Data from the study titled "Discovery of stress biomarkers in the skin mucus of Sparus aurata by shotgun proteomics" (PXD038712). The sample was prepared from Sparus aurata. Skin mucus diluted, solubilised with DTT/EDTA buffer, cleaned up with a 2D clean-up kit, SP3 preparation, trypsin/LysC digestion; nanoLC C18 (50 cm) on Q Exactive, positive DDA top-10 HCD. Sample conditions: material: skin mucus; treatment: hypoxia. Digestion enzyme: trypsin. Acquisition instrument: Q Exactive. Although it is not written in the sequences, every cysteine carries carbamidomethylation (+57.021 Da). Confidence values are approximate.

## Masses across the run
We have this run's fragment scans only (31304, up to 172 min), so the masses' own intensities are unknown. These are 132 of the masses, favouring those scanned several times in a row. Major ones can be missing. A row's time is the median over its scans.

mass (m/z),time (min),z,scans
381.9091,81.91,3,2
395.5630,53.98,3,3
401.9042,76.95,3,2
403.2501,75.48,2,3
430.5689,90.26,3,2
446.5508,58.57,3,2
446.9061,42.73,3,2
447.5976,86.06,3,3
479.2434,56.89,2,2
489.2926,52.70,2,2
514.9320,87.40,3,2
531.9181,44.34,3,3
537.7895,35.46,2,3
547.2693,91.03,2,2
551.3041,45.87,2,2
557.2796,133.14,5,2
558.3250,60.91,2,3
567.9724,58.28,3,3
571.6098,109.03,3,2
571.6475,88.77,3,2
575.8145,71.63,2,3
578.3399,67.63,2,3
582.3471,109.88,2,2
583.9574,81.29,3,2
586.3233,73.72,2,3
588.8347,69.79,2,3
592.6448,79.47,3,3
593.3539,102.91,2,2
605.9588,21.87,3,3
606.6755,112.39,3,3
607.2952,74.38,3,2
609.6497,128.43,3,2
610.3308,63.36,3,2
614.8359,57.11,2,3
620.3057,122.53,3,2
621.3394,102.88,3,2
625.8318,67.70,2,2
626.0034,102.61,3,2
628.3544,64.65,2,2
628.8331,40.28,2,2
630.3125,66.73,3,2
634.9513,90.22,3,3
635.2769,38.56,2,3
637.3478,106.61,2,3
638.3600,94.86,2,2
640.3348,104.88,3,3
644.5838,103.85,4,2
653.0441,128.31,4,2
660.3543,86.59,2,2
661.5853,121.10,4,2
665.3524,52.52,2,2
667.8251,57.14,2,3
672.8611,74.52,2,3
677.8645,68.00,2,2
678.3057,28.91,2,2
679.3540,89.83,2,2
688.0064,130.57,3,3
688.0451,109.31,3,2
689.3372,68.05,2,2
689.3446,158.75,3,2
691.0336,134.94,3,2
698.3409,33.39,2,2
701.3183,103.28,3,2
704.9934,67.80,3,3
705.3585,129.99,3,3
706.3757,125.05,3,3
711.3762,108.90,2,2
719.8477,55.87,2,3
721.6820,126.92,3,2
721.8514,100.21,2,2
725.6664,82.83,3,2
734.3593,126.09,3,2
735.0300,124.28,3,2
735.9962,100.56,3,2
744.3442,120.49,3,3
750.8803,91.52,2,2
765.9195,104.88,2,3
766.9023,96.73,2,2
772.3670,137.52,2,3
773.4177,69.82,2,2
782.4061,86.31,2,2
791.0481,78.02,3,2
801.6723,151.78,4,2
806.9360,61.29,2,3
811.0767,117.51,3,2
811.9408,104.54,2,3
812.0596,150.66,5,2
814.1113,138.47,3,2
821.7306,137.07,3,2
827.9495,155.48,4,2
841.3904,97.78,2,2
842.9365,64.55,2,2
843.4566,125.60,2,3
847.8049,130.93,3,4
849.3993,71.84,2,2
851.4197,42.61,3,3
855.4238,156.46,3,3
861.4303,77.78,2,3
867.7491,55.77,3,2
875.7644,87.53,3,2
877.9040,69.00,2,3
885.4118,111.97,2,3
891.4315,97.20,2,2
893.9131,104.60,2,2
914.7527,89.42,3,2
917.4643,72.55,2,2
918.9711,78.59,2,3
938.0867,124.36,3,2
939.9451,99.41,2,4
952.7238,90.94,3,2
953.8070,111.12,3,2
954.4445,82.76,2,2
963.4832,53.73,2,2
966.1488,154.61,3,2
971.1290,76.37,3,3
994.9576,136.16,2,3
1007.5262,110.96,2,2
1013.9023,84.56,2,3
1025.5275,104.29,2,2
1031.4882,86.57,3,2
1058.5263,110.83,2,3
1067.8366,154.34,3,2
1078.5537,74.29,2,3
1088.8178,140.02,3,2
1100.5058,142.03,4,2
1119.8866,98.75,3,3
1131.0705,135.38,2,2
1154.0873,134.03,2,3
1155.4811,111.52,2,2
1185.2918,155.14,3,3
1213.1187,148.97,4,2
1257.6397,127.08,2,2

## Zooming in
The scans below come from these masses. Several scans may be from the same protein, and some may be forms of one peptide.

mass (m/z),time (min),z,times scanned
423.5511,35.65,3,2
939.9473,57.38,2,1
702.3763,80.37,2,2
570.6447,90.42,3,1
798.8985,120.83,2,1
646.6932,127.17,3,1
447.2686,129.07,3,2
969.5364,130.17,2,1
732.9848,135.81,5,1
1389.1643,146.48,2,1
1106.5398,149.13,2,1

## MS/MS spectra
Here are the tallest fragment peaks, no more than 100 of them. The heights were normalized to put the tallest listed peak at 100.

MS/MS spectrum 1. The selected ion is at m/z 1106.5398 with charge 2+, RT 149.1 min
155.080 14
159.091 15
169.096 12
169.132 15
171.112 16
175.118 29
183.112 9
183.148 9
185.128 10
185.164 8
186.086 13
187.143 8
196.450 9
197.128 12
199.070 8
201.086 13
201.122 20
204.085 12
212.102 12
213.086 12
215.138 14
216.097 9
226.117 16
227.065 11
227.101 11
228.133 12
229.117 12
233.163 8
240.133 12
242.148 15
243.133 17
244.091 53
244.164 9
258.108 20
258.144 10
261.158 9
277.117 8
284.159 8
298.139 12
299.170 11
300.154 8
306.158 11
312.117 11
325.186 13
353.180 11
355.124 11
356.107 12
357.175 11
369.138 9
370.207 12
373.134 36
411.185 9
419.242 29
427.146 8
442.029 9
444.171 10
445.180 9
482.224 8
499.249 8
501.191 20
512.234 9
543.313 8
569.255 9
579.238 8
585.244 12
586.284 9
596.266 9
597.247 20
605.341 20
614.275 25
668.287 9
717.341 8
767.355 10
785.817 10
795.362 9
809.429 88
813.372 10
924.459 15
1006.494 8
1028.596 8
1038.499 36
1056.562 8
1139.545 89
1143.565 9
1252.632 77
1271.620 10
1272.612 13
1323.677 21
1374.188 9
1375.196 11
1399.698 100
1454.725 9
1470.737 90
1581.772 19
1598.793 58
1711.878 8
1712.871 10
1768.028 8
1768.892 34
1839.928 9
Matches:
1. DQEAGLQAFLTNDGFSVLMR (0.99)
Source protein: Hsp70-binding protein 1 (HSPBP1, A0A671VRU3)
Annotation:
ion	m/z
GL internal	171.112
y1	175.118
LT-CO internal	187.143
LT-H2O internal	197.128
EA internal	201.086
LT internal	215.138
a2	216.097
b2-NH3	227.065
FL-CO internal	233.163
LQ internal	242.148
b2	244.091
QE internal	258.108
FL internal	261.158
GLQ internal	299.170
y2	306.158
b3-H2O	355.124
b3-NH3	356.107
AGLQ internal	370.207
b3	373.134
y3	419.242
b4-NH3	427.146
b4	444.171
b5	501.191
a6	586.284
b6-H2O	596.266
b6-NH3	597.247
y5	605.341
b6	614.275
b8-H2O	795.362
y7	809.429
b8	813.372
y8	924.459
y9	1038.499
y10	1139.545
y11	1252.632
y12	1399.698
y13	1470.737
y14-NH3	1581.772
y14	1598.793
y15	1711.878
y15 13C	1712.871
y16	1768.892
y17	1839.928

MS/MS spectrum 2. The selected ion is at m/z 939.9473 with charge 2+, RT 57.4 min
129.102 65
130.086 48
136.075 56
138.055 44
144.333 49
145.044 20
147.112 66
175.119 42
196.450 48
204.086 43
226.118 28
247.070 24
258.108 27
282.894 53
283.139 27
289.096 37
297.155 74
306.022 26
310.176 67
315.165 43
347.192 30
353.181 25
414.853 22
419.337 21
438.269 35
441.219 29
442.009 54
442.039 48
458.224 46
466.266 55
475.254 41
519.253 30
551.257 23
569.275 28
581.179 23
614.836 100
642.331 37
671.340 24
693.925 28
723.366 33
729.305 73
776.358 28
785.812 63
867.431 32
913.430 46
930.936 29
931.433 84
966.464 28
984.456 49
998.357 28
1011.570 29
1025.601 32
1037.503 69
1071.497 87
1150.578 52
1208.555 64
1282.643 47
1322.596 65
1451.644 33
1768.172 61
Matches:
1. VSQLENHSAAICQMYK (0.99)
Source protein: A kinase (PRKA) anchor protein 8-like (akap8l, A0A671TD72)
Annotation:
ion	m/z
y1-H2O	129.102
y1-NH3	130.086
immonium Y	136.075
y1	147.112
CQ internal	289.096
b3-H2O	297.155
y2	310.176
b3	315.165
y3	441.219
SQLE internal	458.224
b10 2+	519.253
y4	569.275
b6	671.340
y5	729.305
b14-H2O 2+	776.358
y7	913.430
parent-H2O 2+	930.936
parent-NH3 2+	931.433
b9	966.464
y8	984.456
b10	1037.503
y9	1071.497
b11	1150.578
y10	1208.555
y11	1322.596
y12	1451.644

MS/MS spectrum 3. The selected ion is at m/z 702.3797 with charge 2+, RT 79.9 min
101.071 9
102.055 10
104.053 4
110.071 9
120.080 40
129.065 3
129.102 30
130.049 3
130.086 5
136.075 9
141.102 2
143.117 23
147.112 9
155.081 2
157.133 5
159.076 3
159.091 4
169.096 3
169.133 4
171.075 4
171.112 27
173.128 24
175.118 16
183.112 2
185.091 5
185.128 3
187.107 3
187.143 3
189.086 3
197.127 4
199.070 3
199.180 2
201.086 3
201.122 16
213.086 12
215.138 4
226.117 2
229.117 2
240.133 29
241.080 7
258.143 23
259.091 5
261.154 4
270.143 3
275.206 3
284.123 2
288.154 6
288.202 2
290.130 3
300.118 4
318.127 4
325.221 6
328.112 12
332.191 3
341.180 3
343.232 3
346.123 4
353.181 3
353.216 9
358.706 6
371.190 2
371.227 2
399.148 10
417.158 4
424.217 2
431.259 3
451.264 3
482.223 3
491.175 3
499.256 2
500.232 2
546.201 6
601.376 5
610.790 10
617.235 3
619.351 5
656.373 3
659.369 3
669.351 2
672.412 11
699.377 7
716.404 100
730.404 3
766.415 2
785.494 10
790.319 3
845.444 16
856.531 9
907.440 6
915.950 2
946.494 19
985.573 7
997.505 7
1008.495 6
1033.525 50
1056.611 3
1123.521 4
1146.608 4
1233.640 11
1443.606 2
Matches:
1. AVSISTEPPAYLR (0.99)
Source protein: SWI/SNF-related matrix-associated actin-dependent regulator of chromatin subfamily B member 1 (SMARCB1, A0A671X6S5)
Annotation:
ion	m/z
immonium E	102.055
immonium Y	136.075
PA-CO internal	141.102
a2	143.117
PA internal	169.096
ST-H2O internal	171.075
b2	171.112
SI-CO internal	173.128
y1	175.118
SI-H2O internal	183.112
VS internal	187.107
ST internal	189.086
SI internal	201.122
b3-H2O	240.133
b3	258.143
SIS-H2O internal	270.143
SIS internal	288.154
y2	288.202
STE-H2O internal	300.118
STE internal	318.127
a4	343.232
b4-H2O	353.216
y6 2+	358.706
b4	371.227
y3	451.264
y5	619.351
y6-NH3	699.377
y6	716.404
y7	845.444
y8	946.494
y9	1033.525
y10	1146.608
y11	1233.640

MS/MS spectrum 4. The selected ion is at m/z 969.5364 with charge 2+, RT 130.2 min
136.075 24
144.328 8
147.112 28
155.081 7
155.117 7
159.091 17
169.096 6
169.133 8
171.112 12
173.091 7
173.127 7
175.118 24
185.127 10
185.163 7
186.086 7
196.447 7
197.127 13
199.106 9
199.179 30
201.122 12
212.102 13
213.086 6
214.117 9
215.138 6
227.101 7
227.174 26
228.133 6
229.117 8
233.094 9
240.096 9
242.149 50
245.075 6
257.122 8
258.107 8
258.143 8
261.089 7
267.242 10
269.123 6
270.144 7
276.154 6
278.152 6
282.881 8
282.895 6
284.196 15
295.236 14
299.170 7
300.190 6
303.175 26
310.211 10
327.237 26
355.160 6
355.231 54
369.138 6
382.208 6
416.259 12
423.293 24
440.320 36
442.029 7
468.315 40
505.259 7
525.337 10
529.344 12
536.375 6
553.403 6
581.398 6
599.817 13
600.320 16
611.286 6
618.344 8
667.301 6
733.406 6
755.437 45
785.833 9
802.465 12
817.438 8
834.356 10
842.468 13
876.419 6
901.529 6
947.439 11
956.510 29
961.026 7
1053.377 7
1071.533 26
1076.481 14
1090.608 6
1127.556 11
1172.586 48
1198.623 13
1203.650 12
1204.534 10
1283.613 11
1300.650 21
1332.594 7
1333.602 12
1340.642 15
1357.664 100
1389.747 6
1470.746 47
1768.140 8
Matches:
1. LLAGLLGQTDNSPEIIQR (0.50)
2. LLAGLLGQTDNSPELIQR (0.50)
Leucine and isoleucine cannot be told apart here.
Source protein: NACHT domain-containing protein (A0A671W4P2)
Annotation for the first candidate:
ion	m/z
GL internal	171.112
y1	175.118
LA internal	185.127
GQ internal	186.086
PE-CO internal	199.106
a2	199.179
PE internal	227.101
b2	227.174
IQ internal	242.149
GLL internal	284.196
LGQ internal	299.170
y2	303.175
a4	327.237
b4	355.231
y3	416.259
a5	440.320
b5	468.315
y4	529.344
a6	553.403
b6	581.398
y6	755.437
y7	842.468
y8	956.510
parent-NH3 2+	961.026
y9	1071.533
y10	1172.586
y11-NH3	1283.613
y11	1300.650
y12-NH3	1340.642
y12	1357.664
y13	1470.746

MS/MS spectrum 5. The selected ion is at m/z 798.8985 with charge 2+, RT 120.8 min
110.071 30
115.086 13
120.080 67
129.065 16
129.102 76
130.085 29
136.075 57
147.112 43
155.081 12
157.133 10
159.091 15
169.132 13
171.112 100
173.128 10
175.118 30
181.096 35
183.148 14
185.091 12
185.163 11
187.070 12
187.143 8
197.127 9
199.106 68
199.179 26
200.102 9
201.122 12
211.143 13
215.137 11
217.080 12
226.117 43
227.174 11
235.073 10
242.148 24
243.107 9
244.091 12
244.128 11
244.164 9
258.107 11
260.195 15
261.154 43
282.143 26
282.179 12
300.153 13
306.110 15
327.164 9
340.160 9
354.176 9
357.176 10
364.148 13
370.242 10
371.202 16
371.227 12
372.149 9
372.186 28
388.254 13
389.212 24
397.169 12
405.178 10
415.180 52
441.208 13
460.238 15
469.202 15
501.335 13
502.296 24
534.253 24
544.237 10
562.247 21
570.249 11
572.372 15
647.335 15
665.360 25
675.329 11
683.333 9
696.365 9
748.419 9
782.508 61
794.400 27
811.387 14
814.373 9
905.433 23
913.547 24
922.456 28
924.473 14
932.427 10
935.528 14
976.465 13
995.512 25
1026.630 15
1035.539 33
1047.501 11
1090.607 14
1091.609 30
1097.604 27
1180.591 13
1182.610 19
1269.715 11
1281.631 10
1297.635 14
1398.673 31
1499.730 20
Matches:
1. PTTDFLQEYLQNK (0.99)
Source protein: A kinase (PRKA) anchor protein 8-like (akap8l, A0A671TD72)
Annotation:
ion	m/z
immonium F	120.080
y1-H2O	129.102
y1-NH3	130.085
immonium Y	136.075
y1	147.112
a2	171.112
b2-H2O	181.096
b2	199.106
TD internal	217.080
LQ internal	242.148
QN internal	243.107
y2-NH3	244.128
QE internal	258.107
y2	261.154
b3-H2O	282.143
b3	300.153
TDF internal	364.148
y3-H2O	371.202
y3-NH3	372.186
y3	389.212
b4-H2O	397.169
b4	415.180
y4	502.296
a5	534.253
b5-H2O	544.237
b5	562.247
a6	647.335
y5	665.360
b6	675.329
y6	794.400
y7-NH3	905.433
y7	922.456
b8	932.427
y8	1035.539
y9	1182.610
y10	1297.635
y11	1398.673
y12	1499.730

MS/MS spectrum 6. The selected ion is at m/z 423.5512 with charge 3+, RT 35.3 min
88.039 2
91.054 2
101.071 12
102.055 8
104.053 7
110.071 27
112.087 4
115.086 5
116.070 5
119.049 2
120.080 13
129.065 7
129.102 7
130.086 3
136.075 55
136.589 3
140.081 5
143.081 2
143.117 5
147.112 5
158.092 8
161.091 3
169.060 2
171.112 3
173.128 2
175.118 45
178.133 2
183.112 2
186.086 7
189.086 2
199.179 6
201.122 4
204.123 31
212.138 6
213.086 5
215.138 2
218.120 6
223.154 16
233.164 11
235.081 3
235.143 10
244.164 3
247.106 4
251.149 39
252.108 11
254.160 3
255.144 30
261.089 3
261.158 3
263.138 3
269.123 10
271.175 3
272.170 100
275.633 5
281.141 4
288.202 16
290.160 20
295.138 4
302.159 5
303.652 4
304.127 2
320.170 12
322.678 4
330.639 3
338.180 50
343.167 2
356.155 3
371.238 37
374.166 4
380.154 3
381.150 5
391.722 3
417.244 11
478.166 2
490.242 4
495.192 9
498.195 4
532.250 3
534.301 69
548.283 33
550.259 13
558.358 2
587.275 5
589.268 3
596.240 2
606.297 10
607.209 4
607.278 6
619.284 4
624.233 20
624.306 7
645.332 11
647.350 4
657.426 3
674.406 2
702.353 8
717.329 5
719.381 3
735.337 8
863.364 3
Matches:
1. HLSPDGQYVPR (0.99)
Source protein: Anterior gradient 2 (AGR2, A0A671U4C8)
Annotation:
ion	m/z
immonium D	88.039
immonium Q	101.071
immonium H	110.071
immonium R-NH3	112.087
immonium Y	136.075
y2 2+	136.589
y1-NH3	158.092
LS-CO internal	173.128
y1	175.118
LS-H2O internal	183.112
GQ internal	186.086
LS internal	201.122
PD internal	213.086
b4 2+	218.120
a2	223.154
YV-CO internal	235.143
b2	251.149
y2-H2O	254.160
y2-NH3	255.144
YV internal	263.138
y2	272.170
b5 2+	275.633
b6-H2O 2+	295.138
b3-H2O	320.170
b3	338.180
y3	371.238
b5-H2O	532.250
y4	534.301
b5	550.259
b6-H2O	589.268
b6	607.278
y5-NH3	645.332
y6-NH3	702.353
b7-H2O	717.329
y6	719.381
b7	735.337
Probably co-isolated: NHENEVMELR, 3+, precursor 424.20. Ions: b2 252.108, y2 288.202, b3 381.150, y3 417.244, b4 495.192, y4 548.283, b5 624.233, y5 647.350

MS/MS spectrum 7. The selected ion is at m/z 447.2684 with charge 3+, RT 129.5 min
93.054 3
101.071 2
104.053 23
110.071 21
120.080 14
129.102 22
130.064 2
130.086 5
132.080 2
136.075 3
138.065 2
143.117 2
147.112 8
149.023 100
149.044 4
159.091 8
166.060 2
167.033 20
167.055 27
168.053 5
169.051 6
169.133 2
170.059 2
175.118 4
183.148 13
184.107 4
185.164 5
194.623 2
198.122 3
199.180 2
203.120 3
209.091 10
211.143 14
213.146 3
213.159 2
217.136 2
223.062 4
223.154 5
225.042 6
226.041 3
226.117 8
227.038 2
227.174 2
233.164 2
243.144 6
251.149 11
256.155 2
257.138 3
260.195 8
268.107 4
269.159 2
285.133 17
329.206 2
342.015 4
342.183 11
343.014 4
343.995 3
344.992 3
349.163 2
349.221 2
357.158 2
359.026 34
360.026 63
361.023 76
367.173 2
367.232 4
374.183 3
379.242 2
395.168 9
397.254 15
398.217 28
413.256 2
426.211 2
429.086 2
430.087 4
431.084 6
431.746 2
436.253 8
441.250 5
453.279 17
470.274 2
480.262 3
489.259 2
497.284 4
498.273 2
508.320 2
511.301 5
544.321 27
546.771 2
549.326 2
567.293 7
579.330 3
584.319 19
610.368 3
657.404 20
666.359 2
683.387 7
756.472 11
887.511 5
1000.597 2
Matches:
1. NKPLMVIFHLK (0.99)
Source protein: Anterior gradient 2 (AGR2, A0A671U4C8)
Annotation:
ion	m/z
immonium M	104.053
immonium H	110.071
immonium F	120.080
y1-H2O	129.102
y1-NH3	130.086
y1	147.112
b2-NH3	226.117
b2	243.144
y2	260.195
y5 2+	329.206
PLM internal	342.183
y3-H2O	379.242
y3	397.254
IFH internal	398.217
b4-NH3	436.253
PLMV internal	441.250
b4	453.279
KPLM internal	470.274
VIFH internal	497.284
IFHL internal	511.301
y4	544.321
y9 2+	549.326
b5-NH3	567.293
b5	584.319
y5	657.404
b6-NH3	666.359
b6	683.387
y6	756.472
y7	887.511
y8	1000.597

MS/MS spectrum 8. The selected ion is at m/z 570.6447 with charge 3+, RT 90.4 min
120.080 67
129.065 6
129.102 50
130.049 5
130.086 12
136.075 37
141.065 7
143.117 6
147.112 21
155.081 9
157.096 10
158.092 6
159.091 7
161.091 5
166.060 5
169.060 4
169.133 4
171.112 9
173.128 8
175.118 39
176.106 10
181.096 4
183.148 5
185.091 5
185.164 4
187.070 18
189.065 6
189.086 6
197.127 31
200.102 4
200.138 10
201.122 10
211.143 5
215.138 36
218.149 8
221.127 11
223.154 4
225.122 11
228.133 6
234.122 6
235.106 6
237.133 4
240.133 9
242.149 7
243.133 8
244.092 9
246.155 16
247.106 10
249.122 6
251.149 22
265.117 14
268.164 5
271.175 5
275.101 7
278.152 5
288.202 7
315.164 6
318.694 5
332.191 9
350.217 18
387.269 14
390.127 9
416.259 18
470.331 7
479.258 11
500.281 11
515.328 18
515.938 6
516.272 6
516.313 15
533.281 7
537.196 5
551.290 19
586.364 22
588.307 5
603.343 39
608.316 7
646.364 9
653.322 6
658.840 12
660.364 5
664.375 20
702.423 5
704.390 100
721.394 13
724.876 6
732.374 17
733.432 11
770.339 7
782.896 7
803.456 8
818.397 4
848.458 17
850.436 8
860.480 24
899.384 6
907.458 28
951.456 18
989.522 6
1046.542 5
Matches:
1. LHVSNLGEGVTSEVLR (0.99)
Source protein: RNA-binding protein 14 (LOC115590315, A0A671VF54)
Annotation:
ion	m/z
y1-NH3	158.092
y1	175.118
a2	223.154
GEG internal	244.092
b2	251.149
y2-NH3	271.175
y2	288.202
SNL internal	315.164
b3	350.217
y3	387.269
y4	516.313
b5-H2O	533.281
b5	551.290
y5	603.343
b6-H2O	646.364
b13-H2O 2+	653.322
b6	664.375
y6	704.390
b7	721.394
y7	803.456
b8	850.436
y8	860.480
b9	907.458
y9	989.522
y10	1046.542

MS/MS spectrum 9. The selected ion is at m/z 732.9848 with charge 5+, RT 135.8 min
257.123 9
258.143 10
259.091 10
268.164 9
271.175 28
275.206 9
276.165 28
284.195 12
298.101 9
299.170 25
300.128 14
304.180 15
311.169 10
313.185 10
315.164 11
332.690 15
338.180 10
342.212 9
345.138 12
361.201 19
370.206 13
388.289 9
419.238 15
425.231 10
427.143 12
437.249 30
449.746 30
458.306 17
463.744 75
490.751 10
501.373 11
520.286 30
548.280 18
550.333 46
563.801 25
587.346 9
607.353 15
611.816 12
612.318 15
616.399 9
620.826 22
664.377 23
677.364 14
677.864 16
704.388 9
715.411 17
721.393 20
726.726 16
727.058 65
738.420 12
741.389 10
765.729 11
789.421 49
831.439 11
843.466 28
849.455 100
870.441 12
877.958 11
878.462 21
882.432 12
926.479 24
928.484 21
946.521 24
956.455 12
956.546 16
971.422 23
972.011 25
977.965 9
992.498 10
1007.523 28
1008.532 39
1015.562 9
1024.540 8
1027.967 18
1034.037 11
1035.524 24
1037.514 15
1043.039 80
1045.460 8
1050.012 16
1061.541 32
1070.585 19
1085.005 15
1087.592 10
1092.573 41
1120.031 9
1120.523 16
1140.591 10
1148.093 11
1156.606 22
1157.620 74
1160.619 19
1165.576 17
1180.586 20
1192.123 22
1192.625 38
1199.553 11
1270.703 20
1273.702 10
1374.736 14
Matches:
1. HVTVIGGGQMGAGIAQVAASTGHSVTLVDTNDDILKK (0.99)
Source protein: 3-hydroxyacyl-CoA dehydrogenase (HADH, A0A671WSK9)
Annotation:
ion	m/z
y2	275.206
AQV internal	299.170
GGGQ internal	300.128
b6 2+	304.180
IAQ internal	313.185
b7 2+	332.690
b3	338.180
b8 2+	361.201
GIAQ internal	370.206
y3	388.289
b4-H2O	419.238
b9 2+	425.231
b4	437.249
b10 2+	490.751
y4	501.373
b5	550.333
b6	607.353
y5	616.399
b7	664.377
b8	721.393
b9-H2O	831.439
b9	849.455
y16 2+	877.958
y16 2+ 13C	878.462
y17 2+	928.484
y8	946.521
y18 2+	972.011
y19 2+	1007.523
y20-H2O 2+	1034.037
b11	1037.514
y20 2+	1043.039
y9	1061.541
y21 2+	1092.573
y22-NH3 2+	1148.093
y22 2+	1156.606
y10	1160.619
b13	1165.576
y23 2+	1192.123
y23 2+ 13C	1192.625
y11	1273.702
y12	1374.736

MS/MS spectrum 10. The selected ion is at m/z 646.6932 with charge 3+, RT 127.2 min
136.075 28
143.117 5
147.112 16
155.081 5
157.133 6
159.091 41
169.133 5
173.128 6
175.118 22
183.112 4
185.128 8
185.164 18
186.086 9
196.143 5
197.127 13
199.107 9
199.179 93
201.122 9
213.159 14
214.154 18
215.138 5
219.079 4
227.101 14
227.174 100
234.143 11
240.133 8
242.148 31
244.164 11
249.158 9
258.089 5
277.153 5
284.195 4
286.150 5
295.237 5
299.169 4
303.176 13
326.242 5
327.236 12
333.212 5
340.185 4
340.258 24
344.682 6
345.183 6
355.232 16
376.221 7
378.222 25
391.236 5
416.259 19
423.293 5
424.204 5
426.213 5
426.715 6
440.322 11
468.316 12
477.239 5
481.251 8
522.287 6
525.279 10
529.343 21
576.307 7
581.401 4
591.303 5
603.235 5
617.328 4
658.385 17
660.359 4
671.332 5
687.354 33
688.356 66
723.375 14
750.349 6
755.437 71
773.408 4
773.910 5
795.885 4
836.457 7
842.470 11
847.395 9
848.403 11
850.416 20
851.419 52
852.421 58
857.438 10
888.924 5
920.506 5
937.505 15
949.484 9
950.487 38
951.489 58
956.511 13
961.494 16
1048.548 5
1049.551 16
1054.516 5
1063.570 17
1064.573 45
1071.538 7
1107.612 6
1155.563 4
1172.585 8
Matches:
1. LLAGLLGQTDNSPEIIQR (0.50)
2. LLAGLLGQTDNSPELIQR (0.50)
Leucine and isoleucine cannot be told apart here.
Source protein: NACHT domain-containing protein (A0A671W4P2)
Annotation for the first candidate:
ion	m/z
y1	175.118
a2	199.179
b2	227.174
LAG internal	242.148
GLL internal	284.195
y2-NH3	286.150
LGQ internal	299.169
y2	303.176
a4	327.236
PEI internal	340.185
b4	355.232
y6 2+	378.222
y3	416.259
a5	440.322
b5	468.316
y4	529.343
b6	581.401
y5	658.385
y6	755.437
y7	842.470
y8	956.511
y9-NH3	1054.516
y9	1071.538
y10-NH3	1155.563
y10	1172.585

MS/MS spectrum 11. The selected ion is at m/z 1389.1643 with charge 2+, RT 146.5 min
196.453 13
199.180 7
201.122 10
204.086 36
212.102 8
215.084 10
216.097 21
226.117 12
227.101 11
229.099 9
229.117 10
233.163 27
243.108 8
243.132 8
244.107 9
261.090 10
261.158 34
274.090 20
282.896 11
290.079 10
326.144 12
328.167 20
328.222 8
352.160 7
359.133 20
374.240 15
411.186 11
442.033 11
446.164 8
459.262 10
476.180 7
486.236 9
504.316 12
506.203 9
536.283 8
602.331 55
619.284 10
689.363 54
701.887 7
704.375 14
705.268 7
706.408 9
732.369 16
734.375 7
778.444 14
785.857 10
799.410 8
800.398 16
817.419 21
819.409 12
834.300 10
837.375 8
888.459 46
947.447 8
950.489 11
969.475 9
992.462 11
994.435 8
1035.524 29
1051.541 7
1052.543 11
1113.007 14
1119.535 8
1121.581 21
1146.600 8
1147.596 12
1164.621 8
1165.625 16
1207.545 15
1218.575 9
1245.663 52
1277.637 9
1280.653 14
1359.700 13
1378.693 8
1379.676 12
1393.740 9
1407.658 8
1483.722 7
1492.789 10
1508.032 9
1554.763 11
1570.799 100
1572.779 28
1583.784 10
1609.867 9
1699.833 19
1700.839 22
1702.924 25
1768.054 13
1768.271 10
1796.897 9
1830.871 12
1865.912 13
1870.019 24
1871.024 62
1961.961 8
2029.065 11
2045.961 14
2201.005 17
Matches:
1. FIIDGWSQMEPNNPLFAQSPMLNK (0.90)
Source protein: 3-hydroxyacyl-CoA dehydrogenase (HADH, A0A671WSK9)
Annotation:
ion	m/z
a2	233.163
b2	261.158
PNN internal	326.144
DGW internal	359.133
b3	374.240
DGWS internal	446.164
SQME internal	476.180
PNNPL internal	536.283
y5	602.331
y6	689.363
a6	704.375
b6	732.369
y7-H2O	799.410
y7-NH3	800.398
y7	817.419
b7	819.409
y8	888.459
b8	947.447
y9	1035.524
b10	1207.545
y11	1245.663
y12	1359.700
y14	1570.799
y15	1699.833
y15 13C	1700.839
y16	1830.871
y18	2045.961

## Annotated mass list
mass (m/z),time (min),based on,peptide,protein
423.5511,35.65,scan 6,HLSPDGQYVPR,AGR2
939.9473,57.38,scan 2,VSQLENHSAAICQMYK,akap8l
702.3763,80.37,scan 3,AVSISTEPPAYLR,SMARCB1
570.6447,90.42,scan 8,LHVSNLGEGVTSEVLR,RNA-binding protein 14 (A0A671VF54)
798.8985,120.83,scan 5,PTTDFLQEYLQNK,akap8l
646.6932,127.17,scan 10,LLAGLLGQTDNSPEIIQR (I or L uncertain),NACHT domain-containing protein (A0A671W4P2)
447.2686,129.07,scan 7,NKPLMVIFHLK,AGR2
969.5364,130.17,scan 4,LLAGLLGQTDNSPEIIQR (I or L uncertain),NACHT domain-containing protein (A0A671W4P2)
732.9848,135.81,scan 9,HVTVIGGGQMGAGIAQVAASTGHSVTLVDTNDDILKK,HADH
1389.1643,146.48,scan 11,FIIDGWSQMEPNNPLFAQSPMLNK,HADH
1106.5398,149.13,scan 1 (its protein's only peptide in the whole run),DQEAGLQAFLTNDGFSVLMR,HSPBP1 (rests on one peptide)

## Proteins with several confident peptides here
- Scans 2 and 5: 2 peptides of A kinase (PRKA) anchor protein 8-like (akap8l, A0A671TD72). These scans cover residues 406-418 and 426-441 of its 695 residues.
- Scans 6 and 7: 2 peptides of Anterior gradient 2 (AGR2, A0A671U4C8). These scans cover residues 82-92 and 131-141 of its 189 residues.
- Scans 9 and 11: 2 peptides of 3-hydroxyacyl-CoA dehydrogenase (HADH, A0A671WSK9). These scans cover residues 24-60 and 267-290 of its 313 residues.